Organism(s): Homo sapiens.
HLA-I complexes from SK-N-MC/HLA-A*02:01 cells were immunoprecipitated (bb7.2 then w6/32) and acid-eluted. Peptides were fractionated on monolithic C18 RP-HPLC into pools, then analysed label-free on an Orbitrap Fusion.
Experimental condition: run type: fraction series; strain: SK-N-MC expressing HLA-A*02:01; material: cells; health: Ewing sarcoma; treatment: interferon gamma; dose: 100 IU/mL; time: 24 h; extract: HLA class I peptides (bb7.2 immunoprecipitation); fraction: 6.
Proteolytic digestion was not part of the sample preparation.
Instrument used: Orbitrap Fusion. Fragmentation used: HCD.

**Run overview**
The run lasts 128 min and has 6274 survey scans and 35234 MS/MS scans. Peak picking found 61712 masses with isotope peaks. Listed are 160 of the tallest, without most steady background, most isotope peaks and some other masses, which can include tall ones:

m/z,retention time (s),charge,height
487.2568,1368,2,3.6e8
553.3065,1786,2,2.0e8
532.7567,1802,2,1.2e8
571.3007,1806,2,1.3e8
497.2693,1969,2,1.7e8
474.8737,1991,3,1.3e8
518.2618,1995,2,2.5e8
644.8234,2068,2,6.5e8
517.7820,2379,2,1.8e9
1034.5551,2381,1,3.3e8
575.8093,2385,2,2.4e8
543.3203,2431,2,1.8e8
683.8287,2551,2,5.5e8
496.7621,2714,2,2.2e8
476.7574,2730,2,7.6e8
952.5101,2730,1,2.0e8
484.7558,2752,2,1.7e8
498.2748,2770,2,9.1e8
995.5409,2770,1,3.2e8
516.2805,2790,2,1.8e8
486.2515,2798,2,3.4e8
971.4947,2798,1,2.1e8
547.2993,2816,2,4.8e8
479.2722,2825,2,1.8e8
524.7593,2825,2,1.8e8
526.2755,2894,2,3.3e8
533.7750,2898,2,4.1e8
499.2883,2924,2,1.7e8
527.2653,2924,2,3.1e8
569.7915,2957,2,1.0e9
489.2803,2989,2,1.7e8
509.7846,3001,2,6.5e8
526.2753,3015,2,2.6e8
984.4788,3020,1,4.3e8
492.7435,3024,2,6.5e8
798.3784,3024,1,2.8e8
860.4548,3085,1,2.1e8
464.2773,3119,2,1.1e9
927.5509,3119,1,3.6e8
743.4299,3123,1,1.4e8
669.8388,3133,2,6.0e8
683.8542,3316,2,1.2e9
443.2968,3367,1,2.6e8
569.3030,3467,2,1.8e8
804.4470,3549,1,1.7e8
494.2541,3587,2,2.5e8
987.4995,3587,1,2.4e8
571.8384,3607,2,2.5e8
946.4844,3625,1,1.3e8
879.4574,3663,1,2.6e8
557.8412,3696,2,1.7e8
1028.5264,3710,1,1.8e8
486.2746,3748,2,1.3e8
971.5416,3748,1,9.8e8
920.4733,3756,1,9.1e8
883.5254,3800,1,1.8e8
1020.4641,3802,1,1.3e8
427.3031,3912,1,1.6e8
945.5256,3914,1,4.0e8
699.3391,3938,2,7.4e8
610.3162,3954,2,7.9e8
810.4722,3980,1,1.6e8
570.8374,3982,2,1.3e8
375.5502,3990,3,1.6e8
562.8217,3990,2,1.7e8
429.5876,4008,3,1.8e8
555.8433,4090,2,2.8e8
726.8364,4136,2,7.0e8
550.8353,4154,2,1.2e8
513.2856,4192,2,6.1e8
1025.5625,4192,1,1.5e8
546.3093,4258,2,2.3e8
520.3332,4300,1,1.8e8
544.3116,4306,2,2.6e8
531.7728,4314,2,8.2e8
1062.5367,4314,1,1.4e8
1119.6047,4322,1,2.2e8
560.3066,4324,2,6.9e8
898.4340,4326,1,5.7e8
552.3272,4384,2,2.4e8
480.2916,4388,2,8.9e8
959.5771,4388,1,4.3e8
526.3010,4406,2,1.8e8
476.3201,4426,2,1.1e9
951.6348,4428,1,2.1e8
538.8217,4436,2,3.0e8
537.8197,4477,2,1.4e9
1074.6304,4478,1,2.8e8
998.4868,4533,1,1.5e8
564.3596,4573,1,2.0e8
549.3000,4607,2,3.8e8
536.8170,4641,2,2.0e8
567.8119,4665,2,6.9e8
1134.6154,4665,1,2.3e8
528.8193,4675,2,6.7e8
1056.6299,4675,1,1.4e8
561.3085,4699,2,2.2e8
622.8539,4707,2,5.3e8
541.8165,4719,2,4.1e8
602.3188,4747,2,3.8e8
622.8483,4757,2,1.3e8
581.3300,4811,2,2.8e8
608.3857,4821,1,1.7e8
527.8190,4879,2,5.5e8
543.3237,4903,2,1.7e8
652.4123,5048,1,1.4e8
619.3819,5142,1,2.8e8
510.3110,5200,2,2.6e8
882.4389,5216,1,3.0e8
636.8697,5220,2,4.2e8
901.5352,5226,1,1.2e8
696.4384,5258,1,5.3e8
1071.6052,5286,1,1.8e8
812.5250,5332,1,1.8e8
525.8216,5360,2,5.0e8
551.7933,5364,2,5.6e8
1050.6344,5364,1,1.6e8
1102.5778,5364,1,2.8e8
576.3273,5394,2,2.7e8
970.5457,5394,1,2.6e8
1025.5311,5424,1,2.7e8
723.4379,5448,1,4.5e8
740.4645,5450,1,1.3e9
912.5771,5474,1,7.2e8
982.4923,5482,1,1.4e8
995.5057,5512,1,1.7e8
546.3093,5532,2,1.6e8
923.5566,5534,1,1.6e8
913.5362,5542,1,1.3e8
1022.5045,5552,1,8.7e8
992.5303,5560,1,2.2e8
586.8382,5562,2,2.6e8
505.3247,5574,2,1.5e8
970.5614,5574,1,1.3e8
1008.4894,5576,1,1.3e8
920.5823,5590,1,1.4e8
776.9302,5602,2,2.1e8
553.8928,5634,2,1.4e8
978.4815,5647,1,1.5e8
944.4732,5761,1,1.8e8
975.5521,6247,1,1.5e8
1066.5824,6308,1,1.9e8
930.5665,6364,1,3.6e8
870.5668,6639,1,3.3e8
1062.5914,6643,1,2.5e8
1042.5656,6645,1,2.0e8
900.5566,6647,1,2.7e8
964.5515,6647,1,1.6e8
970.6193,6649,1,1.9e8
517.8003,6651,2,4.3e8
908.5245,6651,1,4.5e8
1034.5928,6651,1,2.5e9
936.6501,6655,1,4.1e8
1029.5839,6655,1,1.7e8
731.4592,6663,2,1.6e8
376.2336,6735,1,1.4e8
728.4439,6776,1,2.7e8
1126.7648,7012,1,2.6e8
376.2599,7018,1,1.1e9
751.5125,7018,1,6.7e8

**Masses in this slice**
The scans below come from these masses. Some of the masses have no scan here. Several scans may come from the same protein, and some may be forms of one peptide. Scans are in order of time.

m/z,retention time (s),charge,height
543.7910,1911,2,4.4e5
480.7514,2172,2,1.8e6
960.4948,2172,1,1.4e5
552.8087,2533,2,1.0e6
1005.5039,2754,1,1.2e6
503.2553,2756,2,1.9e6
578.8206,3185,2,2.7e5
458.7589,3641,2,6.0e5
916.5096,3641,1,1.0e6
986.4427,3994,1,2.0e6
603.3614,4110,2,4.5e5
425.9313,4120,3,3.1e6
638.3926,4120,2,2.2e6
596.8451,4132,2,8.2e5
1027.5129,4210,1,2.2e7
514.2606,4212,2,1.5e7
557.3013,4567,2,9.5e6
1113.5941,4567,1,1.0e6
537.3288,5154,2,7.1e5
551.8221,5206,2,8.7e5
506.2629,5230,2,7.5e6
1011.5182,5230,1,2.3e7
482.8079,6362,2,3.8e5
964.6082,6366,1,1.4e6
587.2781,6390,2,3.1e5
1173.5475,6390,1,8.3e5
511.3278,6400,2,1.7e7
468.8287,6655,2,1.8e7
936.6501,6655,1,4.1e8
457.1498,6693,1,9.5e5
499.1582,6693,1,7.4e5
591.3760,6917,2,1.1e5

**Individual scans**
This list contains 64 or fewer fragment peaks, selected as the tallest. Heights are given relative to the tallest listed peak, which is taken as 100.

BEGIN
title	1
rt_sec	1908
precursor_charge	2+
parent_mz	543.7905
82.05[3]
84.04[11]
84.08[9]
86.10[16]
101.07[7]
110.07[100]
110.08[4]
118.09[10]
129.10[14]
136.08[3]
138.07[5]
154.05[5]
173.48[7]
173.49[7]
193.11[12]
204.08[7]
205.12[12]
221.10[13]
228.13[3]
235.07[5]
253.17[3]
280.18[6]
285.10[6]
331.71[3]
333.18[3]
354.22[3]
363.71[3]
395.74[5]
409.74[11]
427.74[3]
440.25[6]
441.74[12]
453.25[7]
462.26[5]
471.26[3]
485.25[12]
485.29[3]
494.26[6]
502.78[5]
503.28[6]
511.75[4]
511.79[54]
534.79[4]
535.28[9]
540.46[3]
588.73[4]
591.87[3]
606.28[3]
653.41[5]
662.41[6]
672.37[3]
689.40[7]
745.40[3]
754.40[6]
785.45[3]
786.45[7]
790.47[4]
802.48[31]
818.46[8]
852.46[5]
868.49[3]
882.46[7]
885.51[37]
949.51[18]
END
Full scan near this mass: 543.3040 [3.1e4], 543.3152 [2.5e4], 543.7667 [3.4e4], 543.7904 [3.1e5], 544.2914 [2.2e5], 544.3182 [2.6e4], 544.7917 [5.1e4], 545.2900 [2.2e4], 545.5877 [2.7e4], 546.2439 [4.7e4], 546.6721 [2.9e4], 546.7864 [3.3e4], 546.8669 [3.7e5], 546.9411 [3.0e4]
Peak annotations:
imm H: 110.07
precursor-CH4SO²⁺: 511.79
y8-CH4SO: 885.51
y7: 802.48
y8: 949.51
imm L/I: 86.10
b2-CH4SO: 221.10
b7²⁺: 441.74
y2: 205.12
b8²⁺: 485.25
imm Q-NH3: 84.04
y1: 118.09
precursor-NH3²⁺: 535.28
b7-CH4SO: 818.46
imm Q: 101.07
b7: 882.46
y6: 689.40
b2: 285.10
b6: 754.40
precursor-H2O²⁺: 534.79
y6-NH3: 672.37
y3: 333.18
y7-NH3: 785.45
Best candidate: HM[Oxidation]IRSLQSV 0.99

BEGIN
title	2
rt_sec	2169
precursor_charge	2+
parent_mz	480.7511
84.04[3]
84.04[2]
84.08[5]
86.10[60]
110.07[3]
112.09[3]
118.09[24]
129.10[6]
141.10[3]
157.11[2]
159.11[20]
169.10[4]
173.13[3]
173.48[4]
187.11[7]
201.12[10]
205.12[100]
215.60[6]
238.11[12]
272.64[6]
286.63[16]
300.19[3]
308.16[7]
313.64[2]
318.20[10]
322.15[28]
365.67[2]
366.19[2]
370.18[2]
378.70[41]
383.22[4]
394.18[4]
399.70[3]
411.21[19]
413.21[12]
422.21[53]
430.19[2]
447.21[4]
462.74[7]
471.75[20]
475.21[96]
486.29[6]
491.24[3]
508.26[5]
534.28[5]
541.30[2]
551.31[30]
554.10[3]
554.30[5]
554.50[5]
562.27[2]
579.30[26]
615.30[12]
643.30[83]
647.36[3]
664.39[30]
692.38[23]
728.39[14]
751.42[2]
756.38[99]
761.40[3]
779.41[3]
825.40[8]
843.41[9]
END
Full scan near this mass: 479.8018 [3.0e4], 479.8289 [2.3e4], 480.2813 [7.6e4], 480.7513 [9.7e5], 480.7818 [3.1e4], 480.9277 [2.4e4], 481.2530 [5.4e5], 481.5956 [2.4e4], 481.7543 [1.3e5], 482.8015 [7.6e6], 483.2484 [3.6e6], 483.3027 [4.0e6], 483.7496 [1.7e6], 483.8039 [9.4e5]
Peak annotations:
y2: 205.12
b7: 756.38
b4: 475.21
b6: 643.30
imm L/I: 86.10
b8²⁺: 422.21
b7²⁺: 378.70
b6²⁺: 322.15
b6-CH4SO: 579.30
y1: 118.09
b7-CH4SO: 692.38
precursor-H2O²⁺: 471.75
b4-CH4SO: 411.21
b5²⁺: 286.63
a7: 728.39
a6: 615.30
b8-H2O²⁺: 413.21
b4²⁺: 238.11
int(LS): 201.12
y3: 318.20
b8: 843.41
b8-H2O: 825.40
y2-H2O: 187.11
y5: 486.29
b5-CH4SO: 508.26
int(PA): 169.10
a4: 447.21
int(LS-CO): 173.13
b8-CH4SO: 779.41
int(PA-CO): 141.10
imm R-NH3: 112.09
y3-H2O: 300.19
b6-NH3²⁺: 313.64
b7-NH3²⁺: 370.18
Best candidate: RM[Oxidation]GNPALSV 0.99

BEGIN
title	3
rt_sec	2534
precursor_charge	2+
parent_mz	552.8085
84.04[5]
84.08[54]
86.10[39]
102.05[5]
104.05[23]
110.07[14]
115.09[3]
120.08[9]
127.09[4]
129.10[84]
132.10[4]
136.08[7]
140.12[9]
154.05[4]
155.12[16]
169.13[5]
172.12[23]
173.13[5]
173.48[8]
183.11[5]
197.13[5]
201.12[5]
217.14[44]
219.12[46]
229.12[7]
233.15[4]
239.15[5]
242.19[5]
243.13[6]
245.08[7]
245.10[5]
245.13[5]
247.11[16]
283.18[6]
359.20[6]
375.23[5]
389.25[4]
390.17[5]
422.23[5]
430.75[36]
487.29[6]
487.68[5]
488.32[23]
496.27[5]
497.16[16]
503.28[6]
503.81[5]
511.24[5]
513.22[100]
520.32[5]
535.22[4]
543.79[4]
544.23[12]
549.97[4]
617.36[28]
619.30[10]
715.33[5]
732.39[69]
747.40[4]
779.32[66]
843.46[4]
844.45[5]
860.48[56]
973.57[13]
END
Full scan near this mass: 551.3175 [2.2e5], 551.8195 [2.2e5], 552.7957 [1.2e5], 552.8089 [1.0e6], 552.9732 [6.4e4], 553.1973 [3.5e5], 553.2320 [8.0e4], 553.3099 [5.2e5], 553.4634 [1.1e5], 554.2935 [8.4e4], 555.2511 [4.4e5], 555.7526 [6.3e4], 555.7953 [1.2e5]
Peak annotations:
y6: 732.39
y7: 860.48
imm K-NH3: 84.08
a2: 217.14
imm L/I: 86.10
y7²⁺: 430.75
y5: 617.36
imm M: 104.05
y4: 488.32
y8: 973.57
y8²⁺: 487.29
imm E-H2O: 84.04
imm E: 102.05
y7-NH3²⁺: 422.23
b2: 245.13
y1: 132.10
y2: 233.15
y3: 389.25
y7-NH3: 843.46
Best candidate: MLKDEVRTL 0.99

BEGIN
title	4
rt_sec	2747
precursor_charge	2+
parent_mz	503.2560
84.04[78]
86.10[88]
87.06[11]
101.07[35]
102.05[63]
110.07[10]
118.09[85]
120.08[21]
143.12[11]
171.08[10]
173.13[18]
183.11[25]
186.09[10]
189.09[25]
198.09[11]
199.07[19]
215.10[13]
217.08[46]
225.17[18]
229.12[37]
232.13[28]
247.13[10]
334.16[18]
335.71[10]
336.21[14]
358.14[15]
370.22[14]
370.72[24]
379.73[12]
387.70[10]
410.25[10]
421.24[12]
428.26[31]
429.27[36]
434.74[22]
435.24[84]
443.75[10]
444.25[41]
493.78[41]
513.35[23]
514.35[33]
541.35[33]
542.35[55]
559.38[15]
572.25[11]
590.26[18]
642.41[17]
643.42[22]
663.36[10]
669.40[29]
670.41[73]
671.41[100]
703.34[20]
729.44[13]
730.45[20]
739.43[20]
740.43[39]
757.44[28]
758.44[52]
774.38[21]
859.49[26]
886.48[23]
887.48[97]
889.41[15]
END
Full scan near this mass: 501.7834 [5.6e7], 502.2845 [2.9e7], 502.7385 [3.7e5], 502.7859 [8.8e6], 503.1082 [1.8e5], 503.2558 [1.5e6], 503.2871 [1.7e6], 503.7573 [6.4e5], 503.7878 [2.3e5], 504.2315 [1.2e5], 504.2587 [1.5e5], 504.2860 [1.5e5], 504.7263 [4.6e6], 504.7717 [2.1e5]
Peak annotations:
imm L/I: 86.10
y1: 118.09
imm Q-NH3: 84.04
a1: 101.07
y2: 232.13
b7: 774.38
b6: 703.34
b5: 590.26
b3-NH3: 358.14
y2-NH3: 215.10
b5-H2O: 572.25
imm N: 87.06
Best candidate: QVM[Oxidation]SQIANV 0.99

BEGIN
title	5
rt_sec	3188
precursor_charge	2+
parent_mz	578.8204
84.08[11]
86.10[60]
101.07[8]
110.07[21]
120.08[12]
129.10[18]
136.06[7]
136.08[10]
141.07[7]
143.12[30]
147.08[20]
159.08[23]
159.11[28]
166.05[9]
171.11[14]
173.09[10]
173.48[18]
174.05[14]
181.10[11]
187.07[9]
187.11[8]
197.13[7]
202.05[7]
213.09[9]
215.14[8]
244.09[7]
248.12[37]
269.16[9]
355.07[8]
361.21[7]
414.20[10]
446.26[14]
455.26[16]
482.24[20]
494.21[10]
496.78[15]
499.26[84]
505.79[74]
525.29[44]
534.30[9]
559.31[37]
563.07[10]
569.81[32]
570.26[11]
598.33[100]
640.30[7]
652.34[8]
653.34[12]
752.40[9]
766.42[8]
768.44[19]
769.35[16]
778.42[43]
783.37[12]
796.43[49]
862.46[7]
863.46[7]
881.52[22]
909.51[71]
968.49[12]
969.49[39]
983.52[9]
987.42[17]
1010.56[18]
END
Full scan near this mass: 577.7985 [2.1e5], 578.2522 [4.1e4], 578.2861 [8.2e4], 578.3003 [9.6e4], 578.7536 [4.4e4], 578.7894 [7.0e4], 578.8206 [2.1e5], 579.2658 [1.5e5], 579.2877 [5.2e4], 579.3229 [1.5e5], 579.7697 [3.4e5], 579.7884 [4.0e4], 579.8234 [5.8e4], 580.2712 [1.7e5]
Peak annotations:
b5: 598.33
b4: 499.26
b9²⁺: 505.79
b8: 909.51
imm L/I: 86.10
b7: 796.43
b10-H2O²⁺: 525.29
b7-H2O: 778.42
y6: 559.31
y3: 248.12
precursor-H2O²⁺: 569.81
int(TG): 159.08
a8: 881.52
y2: 147.08
b4-NH3: 482.24
a7: 768.44
b9: 1010.56
b8²⁺: 455.26
b9-H2O²⁺: 496.78
b8-H2O²⁺: 446.26
b10²⁺: 534.30
int(TL): 215.14
imm Q: 101.07
y4: 361.21
int(TG-H2O): 141.07
int(VP): 197.13
Best candidate: RQVDVPTLTGA 0.99

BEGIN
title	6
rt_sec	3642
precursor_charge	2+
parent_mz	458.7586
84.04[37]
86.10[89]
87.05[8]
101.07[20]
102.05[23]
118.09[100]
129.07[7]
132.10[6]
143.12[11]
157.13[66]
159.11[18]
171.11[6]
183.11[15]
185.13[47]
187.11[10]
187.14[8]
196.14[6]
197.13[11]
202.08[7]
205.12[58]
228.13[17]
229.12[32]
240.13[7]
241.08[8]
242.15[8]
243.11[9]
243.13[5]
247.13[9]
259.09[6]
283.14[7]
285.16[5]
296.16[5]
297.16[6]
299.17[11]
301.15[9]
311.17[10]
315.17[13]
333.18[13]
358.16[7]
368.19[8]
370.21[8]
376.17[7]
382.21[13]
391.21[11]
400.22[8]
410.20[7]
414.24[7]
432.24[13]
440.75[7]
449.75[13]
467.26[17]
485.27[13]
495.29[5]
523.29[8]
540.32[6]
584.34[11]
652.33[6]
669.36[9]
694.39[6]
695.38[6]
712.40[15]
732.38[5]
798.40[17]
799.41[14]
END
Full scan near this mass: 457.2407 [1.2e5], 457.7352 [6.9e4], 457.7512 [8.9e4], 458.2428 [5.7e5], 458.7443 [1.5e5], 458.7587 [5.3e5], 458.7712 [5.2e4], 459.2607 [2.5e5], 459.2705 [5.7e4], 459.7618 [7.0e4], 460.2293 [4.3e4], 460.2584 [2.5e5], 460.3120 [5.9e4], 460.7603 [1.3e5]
Peak annotations:
y1: 118.09
imm L/I: 86.10
a2: 157.13
y2: 205.12
b2: 185.13
imm Q-NH3: 84.04
imm Q: 101.07
int(LN): 228.13
b5-H2O: 467.26
b7: 712.40
y3: 333.18
precursor-H2O²⁺: 449.75
b5: 485.27
y3-H2O: 315.17
y4: 432.24
b6: 584.34
b3: 299.17
y2-H2O: 187.11
int(NSV): 301.15
b4-H2O: 368.19
int(NSVV): 400.22
imm N: 87.05
int(NSV-H2O): 283.14
y4-H2O: 414.24
int(NS): 202.08
b7-NH3: 695.38
b7-H2O: 694.39
y7: 732.38
Best candidate: ALNSVVQSV 0.99
Apparently also in the isolation window: ALANGIEEV/2 at m/z 458.24, with y2 247.13, b4 370.21, y3 376.17, b6 540.32, b7 669.36, b8 798.40

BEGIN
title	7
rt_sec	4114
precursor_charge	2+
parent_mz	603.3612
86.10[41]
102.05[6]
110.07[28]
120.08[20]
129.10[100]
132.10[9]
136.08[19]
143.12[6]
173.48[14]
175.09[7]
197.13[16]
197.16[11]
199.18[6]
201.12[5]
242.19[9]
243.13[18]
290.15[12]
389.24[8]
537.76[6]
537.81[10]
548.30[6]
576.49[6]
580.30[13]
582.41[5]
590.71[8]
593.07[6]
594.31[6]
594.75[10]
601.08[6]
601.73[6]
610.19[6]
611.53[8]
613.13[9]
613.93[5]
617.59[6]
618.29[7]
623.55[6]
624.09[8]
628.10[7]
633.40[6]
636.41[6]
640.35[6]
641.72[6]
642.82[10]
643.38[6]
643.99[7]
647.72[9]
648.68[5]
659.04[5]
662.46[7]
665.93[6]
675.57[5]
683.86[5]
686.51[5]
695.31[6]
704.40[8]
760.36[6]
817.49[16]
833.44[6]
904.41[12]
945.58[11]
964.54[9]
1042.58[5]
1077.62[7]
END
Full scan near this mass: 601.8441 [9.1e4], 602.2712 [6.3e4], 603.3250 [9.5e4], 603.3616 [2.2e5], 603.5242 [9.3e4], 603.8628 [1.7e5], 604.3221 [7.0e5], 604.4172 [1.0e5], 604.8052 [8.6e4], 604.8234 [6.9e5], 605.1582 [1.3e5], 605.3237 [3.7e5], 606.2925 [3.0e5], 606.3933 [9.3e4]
Peak annotations:
imm L/I: 86.10
imm Y: 136.08
y2-H2O: 243.13
b7: 817.49
b8: 945.58
b9²⁺: 537.81
y8: 964.54
y1: 132.10
b2: 242.19
y3: 389.24
b6: 704.40
y9: 1077.62
y7-H2O: 833.44
imm E: 102.05
Best candidate: KLLEGYLKEI 0.99

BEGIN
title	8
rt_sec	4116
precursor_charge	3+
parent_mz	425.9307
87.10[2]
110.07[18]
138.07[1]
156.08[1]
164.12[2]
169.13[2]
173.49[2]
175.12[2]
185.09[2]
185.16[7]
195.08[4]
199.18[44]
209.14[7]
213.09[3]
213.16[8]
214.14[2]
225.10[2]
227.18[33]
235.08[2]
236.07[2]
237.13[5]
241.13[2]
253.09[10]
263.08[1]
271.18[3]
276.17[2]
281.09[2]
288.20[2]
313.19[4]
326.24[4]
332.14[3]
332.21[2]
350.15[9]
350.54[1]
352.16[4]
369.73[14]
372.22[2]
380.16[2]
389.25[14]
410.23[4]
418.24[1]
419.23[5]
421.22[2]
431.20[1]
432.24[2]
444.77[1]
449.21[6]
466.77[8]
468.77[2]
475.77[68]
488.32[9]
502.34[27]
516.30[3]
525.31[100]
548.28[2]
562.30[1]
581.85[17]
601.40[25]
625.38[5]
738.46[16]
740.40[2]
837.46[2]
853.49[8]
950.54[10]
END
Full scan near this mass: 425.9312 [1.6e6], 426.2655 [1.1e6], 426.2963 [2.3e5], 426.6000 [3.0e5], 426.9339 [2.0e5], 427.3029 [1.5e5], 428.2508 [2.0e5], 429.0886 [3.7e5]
Peak annotations:
y9²⁺: 525.31
y8²⁺: 475.77
a2: 199.18
b2: 227.18
y4: 502.34
y5: 601.40
imm H: 110.07
y10²⁺: 581.85
y6: 738.46
y6²⁺: 369.73
y3: 389.25
y8: 950.54
int(DH): 253.09
int(PDH): 350.15
y8-H2O²⁺: 466.77
y7: 853.49
int(LV): 213.16
int(LV-CO): 185.16
int(HV-CO): 209.14
int(VPDH): 449.21
int(HV): 237.13
int(DHV): 352.16
b3: 326.24
int(PD): 213.09
y2-NH3: 271.18
y9-H2O²⁺: 516.30
int(PD-CO): 185.09
y3-NH3: 372.22
int(DH-CO): 225.10
y2: 288.20
int(PDHVI): 562.30
y9³⁺: 350.54
y7-H2O²⁺: 418.24
Best candidate: LLVPDHVITRL 0.99

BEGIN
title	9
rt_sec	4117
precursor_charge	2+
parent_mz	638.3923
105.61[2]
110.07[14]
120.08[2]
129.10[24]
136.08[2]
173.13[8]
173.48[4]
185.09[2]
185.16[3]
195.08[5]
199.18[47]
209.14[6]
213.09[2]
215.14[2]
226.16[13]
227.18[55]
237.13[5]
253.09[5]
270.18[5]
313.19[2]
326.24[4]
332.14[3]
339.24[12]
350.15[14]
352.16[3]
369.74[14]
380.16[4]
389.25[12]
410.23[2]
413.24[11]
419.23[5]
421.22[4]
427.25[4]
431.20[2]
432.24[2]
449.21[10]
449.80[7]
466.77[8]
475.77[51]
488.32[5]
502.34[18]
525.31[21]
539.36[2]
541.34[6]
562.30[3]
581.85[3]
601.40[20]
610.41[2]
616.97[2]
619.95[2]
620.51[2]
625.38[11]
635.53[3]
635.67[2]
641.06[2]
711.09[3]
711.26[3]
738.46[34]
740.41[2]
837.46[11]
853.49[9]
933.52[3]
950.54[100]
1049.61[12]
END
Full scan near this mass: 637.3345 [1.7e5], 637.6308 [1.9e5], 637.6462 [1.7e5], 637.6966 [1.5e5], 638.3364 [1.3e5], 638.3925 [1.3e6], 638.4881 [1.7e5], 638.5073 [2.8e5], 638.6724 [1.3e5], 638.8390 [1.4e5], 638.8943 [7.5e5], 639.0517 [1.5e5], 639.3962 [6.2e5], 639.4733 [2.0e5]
Same neutral mass as scan 8, in a different charge state and at about the same time. Recurring here: scan 8's y5, y6, y6²⁺, y7, y8, y8²⁺, y9²⁺ and y10²⁺.
Peak annotations:
y8: 950.54
b2: 227.18
y8²⁺: 475.77
a2: 199.18
y6: 738.46
y9²⁺: 525.31
y5: 601.40
y4: 502.34
int(PDH): 350.15
y6²⁺: 369.74
imm H: 110.07
y9: 1049.61
y3: 389.25
int(VPDH): 449.21
y7: 853.49
y8-H2O²⁺: 466.77
int(HV-CO): 209.14
int(DH): 253.09
int(HV): 237.13
b3: 326.24
y7²⁺: 427.25
int(DHV): 352.16
int(PDHVI): 562.30
y8-NH3: 933.52
y10²⁺: 581.85
int(PD): 213.09
int(PD-CO): 185.09
int(IT): 215.14
Best candidate: LLVPDHVITRL 0.99

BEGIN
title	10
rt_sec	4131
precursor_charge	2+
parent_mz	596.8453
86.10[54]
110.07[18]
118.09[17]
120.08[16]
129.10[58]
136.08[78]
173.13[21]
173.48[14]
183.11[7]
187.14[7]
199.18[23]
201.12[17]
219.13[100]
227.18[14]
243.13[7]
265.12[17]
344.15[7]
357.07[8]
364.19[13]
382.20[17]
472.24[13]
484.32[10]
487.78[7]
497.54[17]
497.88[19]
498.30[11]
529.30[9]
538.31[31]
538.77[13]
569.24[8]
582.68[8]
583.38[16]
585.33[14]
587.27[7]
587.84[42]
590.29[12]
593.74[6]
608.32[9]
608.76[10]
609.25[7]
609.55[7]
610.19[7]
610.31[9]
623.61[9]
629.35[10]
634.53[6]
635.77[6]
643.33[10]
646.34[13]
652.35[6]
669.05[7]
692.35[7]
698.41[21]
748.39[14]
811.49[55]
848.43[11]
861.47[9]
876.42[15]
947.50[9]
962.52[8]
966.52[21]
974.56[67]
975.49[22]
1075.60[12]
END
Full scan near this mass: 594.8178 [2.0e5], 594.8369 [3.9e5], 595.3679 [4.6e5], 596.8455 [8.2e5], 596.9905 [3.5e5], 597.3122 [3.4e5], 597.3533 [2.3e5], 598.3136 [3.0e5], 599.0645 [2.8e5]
Peak annotations:
y2: 219.13
imm Y: 136.08
b8: 974.56
b7: 811.49
imm L/I: 86.10
precursor-H2O²⁺: 587.84
b9²⁺: 538.31
a2: 199.18
y8: 966.52
b6: 698.41
y1: 118.09
y3: 382.20
y2-H2O: 201.12
int(YT): 265.12
b5: 583.38
b2: 227.18
y3-H2O: 364.19
int(KEVD): 472.24
b9: 1075.60
b4: 484.32
y5: 610.31
b9-H2O²⁺: 529.30
int(EVD): 344.15
b8²⁺: 487.78
Best candidate: LIKEVDIYTV 0.99

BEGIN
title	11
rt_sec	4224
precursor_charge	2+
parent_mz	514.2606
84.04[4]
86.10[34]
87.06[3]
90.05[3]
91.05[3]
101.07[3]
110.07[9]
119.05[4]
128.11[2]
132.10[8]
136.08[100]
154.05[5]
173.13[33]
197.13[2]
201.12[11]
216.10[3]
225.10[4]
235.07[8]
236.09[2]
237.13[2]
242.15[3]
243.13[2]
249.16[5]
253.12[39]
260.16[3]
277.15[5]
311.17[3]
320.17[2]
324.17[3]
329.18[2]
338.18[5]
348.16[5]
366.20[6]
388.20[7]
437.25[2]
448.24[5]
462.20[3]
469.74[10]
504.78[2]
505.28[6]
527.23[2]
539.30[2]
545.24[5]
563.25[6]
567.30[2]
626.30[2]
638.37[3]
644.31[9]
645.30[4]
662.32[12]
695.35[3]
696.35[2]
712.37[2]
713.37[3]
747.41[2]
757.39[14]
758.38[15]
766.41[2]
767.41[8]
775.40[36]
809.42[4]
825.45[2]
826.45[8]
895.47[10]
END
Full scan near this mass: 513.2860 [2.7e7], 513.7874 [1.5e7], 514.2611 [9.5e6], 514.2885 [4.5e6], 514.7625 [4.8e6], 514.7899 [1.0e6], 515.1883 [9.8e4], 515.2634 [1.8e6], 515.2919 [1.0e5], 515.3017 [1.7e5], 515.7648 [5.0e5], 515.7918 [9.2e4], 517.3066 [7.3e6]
Peak annotations:
imm Y: 136.08
y2: 253.12
b7: 775.40
imm L/I: 86.10
int(TV-CO): 173.13
b7-NH3: 758.38
b7-H2O: 757.39
b6: 662.32
int(TV): 201.12
b6-H2O: 644.31
b2: 235.07
b5: 563.25
y3: 366.20
b5-H2O: 545.24
int(LY): 277.15
b3: 348.16
int(LY-CO): 249.16
b6-NH3: 645.30
y1: 90.05
imm N: 87.06
int(LNT-H2O): 311.17
b4: 462.20
int(NT): 216.10
a7: 747.41
int(LNT): 329.18
Best candidate: SM[Oxidation]LNTVLYA 0.99

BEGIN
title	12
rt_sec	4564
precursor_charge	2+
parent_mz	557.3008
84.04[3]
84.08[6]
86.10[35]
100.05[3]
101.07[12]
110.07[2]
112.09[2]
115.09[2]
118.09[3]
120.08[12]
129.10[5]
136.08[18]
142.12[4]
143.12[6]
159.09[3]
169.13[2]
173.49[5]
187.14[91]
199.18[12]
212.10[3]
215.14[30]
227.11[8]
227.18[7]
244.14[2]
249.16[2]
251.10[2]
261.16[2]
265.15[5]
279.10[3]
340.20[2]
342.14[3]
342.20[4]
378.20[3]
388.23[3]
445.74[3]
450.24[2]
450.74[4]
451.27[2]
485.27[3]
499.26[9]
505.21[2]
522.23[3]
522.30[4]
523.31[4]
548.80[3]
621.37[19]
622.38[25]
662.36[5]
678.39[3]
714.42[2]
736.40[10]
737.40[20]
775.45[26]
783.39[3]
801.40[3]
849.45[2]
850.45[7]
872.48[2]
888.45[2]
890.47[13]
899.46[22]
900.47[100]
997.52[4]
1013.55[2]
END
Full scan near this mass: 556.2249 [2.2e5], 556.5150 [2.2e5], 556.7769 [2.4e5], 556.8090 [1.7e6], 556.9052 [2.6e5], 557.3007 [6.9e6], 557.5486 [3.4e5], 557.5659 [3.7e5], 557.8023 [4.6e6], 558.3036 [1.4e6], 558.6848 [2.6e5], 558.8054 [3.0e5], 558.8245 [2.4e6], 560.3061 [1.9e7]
Peak annotations:
a2: 187.14
imm L/I: 86.10
b2: 215.14
y7: 899.46
y5: 621.37
imm Y: 136.08
imm F: 120.08
y6: 736.40
y2: 265.15
int(YDSR): 522.23
b3: 378.20
y1: 118.09
int(YD): 279.10
int(SR): 244.14
b7: 849.45
imm R-NH3: 112.09
int(YD-CO): 251.10
int(LF): 261.16
y7²⁺: 450.24
Best candidate: TLYDSRLFV 0.99

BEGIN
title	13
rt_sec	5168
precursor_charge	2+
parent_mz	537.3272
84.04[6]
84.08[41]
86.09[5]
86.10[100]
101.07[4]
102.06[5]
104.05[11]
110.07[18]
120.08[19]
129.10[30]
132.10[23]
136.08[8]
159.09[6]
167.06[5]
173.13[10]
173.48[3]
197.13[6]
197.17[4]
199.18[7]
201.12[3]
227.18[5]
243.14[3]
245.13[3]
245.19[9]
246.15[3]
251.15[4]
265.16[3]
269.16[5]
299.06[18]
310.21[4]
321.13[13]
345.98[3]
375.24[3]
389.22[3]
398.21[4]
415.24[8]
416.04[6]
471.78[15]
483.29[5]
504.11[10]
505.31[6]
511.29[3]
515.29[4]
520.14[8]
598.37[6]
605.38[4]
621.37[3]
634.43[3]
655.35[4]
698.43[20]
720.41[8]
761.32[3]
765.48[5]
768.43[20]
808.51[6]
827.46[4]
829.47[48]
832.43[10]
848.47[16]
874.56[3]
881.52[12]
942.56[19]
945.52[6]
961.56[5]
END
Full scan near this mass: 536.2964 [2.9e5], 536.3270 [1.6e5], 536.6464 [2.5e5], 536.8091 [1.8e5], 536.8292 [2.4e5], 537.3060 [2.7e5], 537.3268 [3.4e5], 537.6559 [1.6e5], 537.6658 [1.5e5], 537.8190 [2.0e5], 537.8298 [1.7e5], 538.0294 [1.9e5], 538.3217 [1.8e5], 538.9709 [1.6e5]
Peak annotations:
imm L/I: 86.10
b7: 829.47
imm K-NH3: 84.08
y1: 132.10
b6: 698.43
b8: 942.56
b8²⁺: 471.78
imm M: 104.05
y2: 245.19
b7²⁺: 415.24
b7-CH4SO: 765.48
y2-H2O: 227.18
int(PVI): 310.21
b6-CH4SO: 634.43
b3: 389.22
Best candidate: KLM[Oxidation]PVIMII 0.98

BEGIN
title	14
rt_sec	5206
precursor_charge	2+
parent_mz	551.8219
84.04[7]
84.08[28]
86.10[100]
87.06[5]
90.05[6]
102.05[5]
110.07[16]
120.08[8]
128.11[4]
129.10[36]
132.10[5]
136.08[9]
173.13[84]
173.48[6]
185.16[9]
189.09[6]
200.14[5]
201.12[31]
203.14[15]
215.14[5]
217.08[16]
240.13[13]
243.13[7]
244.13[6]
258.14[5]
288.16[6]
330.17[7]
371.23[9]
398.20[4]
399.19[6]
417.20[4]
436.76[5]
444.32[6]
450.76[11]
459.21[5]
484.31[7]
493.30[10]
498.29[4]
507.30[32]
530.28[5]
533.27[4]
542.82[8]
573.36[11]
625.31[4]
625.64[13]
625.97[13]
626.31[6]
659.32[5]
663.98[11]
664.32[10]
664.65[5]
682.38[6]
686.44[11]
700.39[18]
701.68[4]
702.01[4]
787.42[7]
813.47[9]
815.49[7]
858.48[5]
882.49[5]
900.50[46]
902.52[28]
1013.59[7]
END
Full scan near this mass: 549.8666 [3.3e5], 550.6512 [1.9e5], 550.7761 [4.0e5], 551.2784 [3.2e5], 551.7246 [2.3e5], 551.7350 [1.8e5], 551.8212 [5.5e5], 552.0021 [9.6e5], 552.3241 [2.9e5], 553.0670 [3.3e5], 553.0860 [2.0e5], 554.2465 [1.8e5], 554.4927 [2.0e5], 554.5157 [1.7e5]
Peak annotations:
imm L/I: 86.10
a2: 173.13
b8: 900.50
b9²⁺: 507.30
b2: 201.12
y8: 902.52
imm K-NH3: 84.08
int(SE): 217.08
y2: 203.14
int(EK-H2O): 240.13
y5: 573.36
b8²⁺: 450.76
y6: 686.44
int(IEK): 371.23
precursor-H2O²⁺: 542.82
b7: 787.42
b9: 1013.59
int(IEKL): 484.31
y7: 815.49
int(EI): 243.13
imm E-H2O: 84.04
int(LSE): 330.17
b4-H2O: 399.19
int(SE-CO): 189.09
b3: 288.16
y4: 444.32
y1: 90.05
int(EK): 258.14
b8-H2O: 882.49
int(SEIE): 459.21
int(EI-CO): 215.14
imm E: 102.05
b5: 530.28
b6: 659.32
b4: 417.20
b9-H2O²⁺: 498.29
Best candidate: SLSEIEKLLA 0.99

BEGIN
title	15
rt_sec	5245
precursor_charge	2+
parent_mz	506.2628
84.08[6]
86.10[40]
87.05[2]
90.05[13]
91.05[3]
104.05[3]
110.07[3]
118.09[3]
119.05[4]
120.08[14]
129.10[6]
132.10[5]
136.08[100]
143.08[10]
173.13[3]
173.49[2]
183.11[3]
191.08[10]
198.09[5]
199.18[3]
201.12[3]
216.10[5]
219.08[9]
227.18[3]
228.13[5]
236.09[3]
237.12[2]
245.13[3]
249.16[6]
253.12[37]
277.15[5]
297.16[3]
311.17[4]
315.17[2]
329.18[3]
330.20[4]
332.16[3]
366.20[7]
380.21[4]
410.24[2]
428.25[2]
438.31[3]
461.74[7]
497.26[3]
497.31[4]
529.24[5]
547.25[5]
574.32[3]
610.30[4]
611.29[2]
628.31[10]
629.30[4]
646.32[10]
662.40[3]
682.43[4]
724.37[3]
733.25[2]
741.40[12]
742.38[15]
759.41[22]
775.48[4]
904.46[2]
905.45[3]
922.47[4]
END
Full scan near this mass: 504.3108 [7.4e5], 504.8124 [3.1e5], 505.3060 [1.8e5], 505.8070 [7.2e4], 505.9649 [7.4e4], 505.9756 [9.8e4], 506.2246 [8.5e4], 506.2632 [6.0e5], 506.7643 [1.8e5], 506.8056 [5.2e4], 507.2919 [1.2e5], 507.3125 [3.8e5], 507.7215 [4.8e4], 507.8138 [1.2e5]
Relative to scan 11, this peptide measures about 16.00 Da lighter. Recurring here: that scan's y1, y2 and y3. Shifted by that mass: scan 11's b2 to 219.08, b3 to 332.16, b5 to 547.25, b6 to 646.32, b7 to 759.41.
Peak annotations:
imm Y: 136.08
imm L/I: 86.10
y2: 253.12
b7: 759.41
b7-NH3: 742.38
y1: 90.05
b7-H2O: 741.40
b6-H2O: 628.31
b6: 646.32
a2: 191.08
b2: 219.08
y3: 366.20
int(LY-CO): 249.16
b5: 547.25
int(NT-H2O): 198.09
b5-H2O: 529.24
int(LN): 228.13
int(NT): 216.10
int(LY): 277.15
int(LNT-H2O): 311.17
b6-NH3: 629.30
b8: 922.47
int(TV-CO): 173.13
int(TV): 201.12
b3: 332.16
b8-NH3: 905.45
int(LNT): 329.18
int(NTV-H2O): 297.16
imm M: 104.05
int(TV-H2O): 183.11
precursor-H2O²⁺: 497.26
int(ML): 245.13
int(NTV): 315.17
b8-H2O: 904.46
imm N: 87.05
int(LNTV): 428.25
Best candidate: SMLNTVLYA 0.99

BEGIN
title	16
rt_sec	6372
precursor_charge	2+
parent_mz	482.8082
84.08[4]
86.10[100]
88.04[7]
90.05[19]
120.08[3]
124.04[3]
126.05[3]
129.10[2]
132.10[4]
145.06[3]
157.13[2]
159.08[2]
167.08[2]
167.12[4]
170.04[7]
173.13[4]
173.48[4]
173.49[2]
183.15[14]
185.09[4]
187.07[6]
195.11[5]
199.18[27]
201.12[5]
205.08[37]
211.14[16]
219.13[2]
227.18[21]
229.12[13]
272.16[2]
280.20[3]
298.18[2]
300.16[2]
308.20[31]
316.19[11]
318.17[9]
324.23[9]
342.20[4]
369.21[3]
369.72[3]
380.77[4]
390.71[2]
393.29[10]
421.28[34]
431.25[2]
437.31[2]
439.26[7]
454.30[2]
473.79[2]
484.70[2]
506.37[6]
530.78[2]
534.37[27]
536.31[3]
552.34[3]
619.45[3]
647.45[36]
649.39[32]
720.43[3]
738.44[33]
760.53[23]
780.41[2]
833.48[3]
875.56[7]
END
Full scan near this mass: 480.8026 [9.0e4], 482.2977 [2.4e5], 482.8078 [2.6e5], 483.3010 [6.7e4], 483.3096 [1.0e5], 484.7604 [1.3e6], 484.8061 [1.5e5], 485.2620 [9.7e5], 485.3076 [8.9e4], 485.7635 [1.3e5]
Peak annotations:
imm L/I: 86.10
y2: 205.08
b6: 647.45
b4: 421.28
y7: 738.44
int(PPIILD): 649.39
int(LPP): 308.20
b5: 534.37
a2: 199.18
b7: 760.53
b2: 227.18
y1: 90.05
int(LP): 211.14
int(LP-CO): 183.15
int(LD): 229.12
a4: 393.29
y3: 318.17
b3: 324.23
b8: 875.56
imm D: 88.04
y2-H2O: 187.07
a5: 506.37
int(LD-CO): 201.12
int(PP): 195.11
int(ILD): 342.20
int(PP-CO): 167.12
a6: 619.45
int(PIILD): 552.34
y7-H2O: 720.43
y3-H2O: 300.16
y4: 431.25
int(PIIL): 437.31
Best candidate: LLPPIILDA 0.99

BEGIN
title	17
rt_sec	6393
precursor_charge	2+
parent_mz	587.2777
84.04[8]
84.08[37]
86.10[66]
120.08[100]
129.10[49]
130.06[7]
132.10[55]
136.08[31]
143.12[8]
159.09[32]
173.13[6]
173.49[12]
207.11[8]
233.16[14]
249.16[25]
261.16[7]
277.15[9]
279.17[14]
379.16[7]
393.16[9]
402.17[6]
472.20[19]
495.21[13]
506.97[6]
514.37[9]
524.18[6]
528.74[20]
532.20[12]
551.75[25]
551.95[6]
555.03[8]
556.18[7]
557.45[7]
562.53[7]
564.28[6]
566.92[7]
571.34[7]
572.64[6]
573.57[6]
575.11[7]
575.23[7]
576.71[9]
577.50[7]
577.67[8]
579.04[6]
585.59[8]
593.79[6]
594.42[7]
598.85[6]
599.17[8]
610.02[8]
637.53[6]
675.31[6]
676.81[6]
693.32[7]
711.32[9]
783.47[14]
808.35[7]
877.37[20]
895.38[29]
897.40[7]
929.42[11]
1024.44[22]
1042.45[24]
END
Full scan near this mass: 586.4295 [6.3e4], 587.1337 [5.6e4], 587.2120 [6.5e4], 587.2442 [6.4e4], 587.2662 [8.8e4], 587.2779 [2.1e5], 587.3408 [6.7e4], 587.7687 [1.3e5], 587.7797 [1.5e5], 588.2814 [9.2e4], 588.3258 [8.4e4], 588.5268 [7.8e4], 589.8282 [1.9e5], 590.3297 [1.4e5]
Peak annotations:
imm F: 120.08
imm L/I: 86.10
y1: 132.10
imm W: 159.09
imm Y: 136.08
b7: 895.38
a2: 249.16
b8: 1042.45
b8-H2O: 1024.44
b7-H2O: 877.37
y2: 279.17
int(WTED): 532.20
b2: 277.15
y6: 711.32
imm E-H2O: 84.04
b6: 808.35
y7: 897.40
y2-H2O: 261.16
b5: 693.32
b5-H2O: 675.31
b4: 564.28
Best candidate: YIWTEDSFL 0.99

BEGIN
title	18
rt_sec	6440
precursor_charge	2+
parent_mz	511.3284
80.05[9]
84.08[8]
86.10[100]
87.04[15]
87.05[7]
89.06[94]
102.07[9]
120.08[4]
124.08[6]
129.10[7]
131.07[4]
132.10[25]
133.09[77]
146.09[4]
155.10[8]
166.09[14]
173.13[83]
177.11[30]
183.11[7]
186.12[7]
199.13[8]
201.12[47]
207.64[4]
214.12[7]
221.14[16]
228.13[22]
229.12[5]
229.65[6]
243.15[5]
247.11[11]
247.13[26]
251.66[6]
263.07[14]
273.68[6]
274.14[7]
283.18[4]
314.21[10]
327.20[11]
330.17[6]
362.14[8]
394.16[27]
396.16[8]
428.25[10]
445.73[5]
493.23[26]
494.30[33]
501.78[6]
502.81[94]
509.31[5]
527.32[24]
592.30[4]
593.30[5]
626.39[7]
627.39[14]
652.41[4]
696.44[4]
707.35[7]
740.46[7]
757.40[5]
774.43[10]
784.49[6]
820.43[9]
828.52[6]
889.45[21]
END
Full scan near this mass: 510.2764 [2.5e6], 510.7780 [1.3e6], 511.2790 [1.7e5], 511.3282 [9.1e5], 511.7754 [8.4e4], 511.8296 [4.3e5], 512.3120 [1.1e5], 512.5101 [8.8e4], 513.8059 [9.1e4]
Peak annotations: no assignments
Best candidate: no peptide assigned
Part of the spectrum fits: SLLNVVM[Oxidation]DL/2 at m/z 510.28, with y1 132.10, b2 201.12, y2 247.13, b3 314.21, y3 394.16, b4 428.25, y4 493.23, b5 527.32, y5 592.30, b6 626.39

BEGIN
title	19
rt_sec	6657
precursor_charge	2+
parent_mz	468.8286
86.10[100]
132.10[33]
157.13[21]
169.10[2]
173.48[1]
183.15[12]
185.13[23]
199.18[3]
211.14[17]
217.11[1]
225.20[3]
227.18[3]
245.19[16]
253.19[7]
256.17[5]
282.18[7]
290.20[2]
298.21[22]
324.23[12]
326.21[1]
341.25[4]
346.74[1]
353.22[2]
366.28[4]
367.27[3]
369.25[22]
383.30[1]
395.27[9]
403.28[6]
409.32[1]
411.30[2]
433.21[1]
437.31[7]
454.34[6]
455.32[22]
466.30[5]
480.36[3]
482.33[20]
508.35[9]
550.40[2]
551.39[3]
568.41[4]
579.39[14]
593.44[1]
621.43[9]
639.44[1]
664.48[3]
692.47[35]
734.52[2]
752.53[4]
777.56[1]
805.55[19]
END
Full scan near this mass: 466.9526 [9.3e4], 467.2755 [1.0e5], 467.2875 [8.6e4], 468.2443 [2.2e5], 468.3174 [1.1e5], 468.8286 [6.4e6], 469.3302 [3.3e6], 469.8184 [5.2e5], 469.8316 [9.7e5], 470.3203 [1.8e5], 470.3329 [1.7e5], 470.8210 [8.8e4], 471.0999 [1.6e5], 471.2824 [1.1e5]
Peak annotations:
imm L/I: 86.10
b7: 692.47
y1: 132.10
b2: 185.13
b4: 369.25
y4: 455.32
b3: 298.21
a2: 157.13
b5: 482.33
b8: 805.55
int(LP): 211.14
y2: 245.19
b6: 579.39
int(LP-CO): 183.15
int(LPL): 324.23
int(LALP): 395.27
int(ALP): 282.18
y4-H2O: 437.31
a5: 454.34
y5: 568.41
a4: 341.25
y7: 752.53
y2-H2O: 227.18
a6: 551.39
a7: 664.48
int(LLAL): 411.30
y6: 639.44
a8: 777.56
Best candidate: ALLALPLLL 0.98

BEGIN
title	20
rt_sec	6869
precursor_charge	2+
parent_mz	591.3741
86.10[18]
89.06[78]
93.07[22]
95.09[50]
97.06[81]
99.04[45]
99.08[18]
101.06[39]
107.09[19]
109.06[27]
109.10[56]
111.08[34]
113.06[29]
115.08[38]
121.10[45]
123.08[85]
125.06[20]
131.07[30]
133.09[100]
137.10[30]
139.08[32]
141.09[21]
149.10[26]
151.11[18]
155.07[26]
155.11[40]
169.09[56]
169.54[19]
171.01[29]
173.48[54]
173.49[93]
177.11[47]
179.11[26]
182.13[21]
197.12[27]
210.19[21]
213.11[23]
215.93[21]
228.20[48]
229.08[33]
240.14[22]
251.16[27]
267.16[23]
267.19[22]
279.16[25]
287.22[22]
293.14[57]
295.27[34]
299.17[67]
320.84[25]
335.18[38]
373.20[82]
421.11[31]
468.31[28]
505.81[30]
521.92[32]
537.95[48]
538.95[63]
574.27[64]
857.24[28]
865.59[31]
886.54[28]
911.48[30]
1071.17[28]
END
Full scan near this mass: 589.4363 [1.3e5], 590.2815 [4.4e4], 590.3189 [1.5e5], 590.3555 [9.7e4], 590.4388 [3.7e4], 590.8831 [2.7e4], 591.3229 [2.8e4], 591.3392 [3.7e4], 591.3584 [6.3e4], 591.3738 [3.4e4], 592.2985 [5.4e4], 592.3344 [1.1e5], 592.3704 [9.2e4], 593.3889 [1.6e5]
Peak annotations: no assignments
Best candidate: unassigned

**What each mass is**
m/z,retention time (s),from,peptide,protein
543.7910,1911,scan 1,HM[Oxidation]IRSLQSV,KYAT1
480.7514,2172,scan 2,RM[Oxidation]GNPALSV,TRAPPC9
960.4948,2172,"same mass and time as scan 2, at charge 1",RM[Oxidation]GNPALSV,TRAPPC9
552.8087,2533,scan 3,MLKDEVRTL,PRMT1 (or a close relative)
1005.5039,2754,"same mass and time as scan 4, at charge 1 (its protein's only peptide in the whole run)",QVM[Oxidation]SQIANV,MCUR1 (rests on one peptide)
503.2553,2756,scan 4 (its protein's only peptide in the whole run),QVM[Oxidation]SQIANV,MCUR1 (rests on one peptide)
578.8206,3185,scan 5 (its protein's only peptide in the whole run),RQVDVPTLTGA,ATP5F1D (rests on one peptide)
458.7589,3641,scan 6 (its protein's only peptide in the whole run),ALNSVVQSV,ZNF618 (rests on one peptide)
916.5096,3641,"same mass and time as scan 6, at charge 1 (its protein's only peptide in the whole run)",ALNSVVQSV,ZNF618 (rests on one peptide)
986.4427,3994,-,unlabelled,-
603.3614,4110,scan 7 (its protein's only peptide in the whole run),KLLEGYLKEI,CFAP36 (rests on one peptide)
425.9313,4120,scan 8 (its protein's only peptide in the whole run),LLVPDHVITRL,AK4 (rests on one peptide)
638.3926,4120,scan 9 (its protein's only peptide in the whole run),LLVPDHVITRL,AK4 (rests on one peptide)
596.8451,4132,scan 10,LIKEVDIYTV,PRMT1 (or a close relative)
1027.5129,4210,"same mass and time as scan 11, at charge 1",SM[Oxidation]LNTVLYA,PRMT1
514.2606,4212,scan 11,SM[Oxidation]LNTVLYA,PRMT1
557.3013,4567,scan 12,TLYDSRLFV,TRAPPC9
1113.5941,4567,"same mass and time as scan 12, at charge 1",TLYDSRLFV,TRAPPC9
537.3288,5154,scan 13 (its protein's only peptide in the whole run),KLM[Oxidation]PVIMII,GFPT1 (rests on one peptide)
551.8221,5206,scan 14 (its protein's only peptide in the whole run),SLSEIEKLLA,ARL4A (rests on one peptide)
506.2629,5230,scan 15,SMLNTVLYA,PRMT1
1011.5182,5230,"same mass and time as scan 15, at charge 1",SMLNTVLYA,PRMT1
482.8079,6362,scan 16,LLPPIILDA,SLC9A1
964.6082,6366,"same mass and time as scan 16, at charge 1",LLPPIILDA,SLC9A1
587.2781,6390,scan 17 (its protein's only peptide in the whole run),YIWTEDSFL,TMEM71 (rests on one peptide)
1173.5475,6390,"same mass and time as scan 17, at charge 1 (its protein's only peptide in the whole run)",YIWTEDSFL,TMEM71 (rests on one peptide)
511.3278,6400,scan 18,unlabelled,-
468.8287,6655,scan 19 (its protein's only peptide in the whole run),ALLALPLLL,MFAP4 (rests on one peptide)
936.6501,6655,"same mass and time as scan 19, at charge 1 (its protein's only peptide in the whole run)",ALLALPLLL,MFAP4 (rests on one peptide)
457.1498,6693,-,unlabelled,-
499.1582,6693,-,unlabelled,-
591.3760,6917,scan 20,unlabelled,-

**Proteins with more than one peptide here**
- Scans 2 and 12: 2 peptides of Trafficking protein particle complex subunit 9 (TRAPPC9, Q96Q05). These scans cover residues 109-117 and 473-481 of its 1148 residues.
- Scans 3, 10, 11 and 15: 3 peptides of Protein arginine N-methyltransferase 1 (PRMT1, Q99873). These scans cover residues 66-74, 172-180 and 251-260 of its 371 residues. 2 of the peptides could also come from a close relative.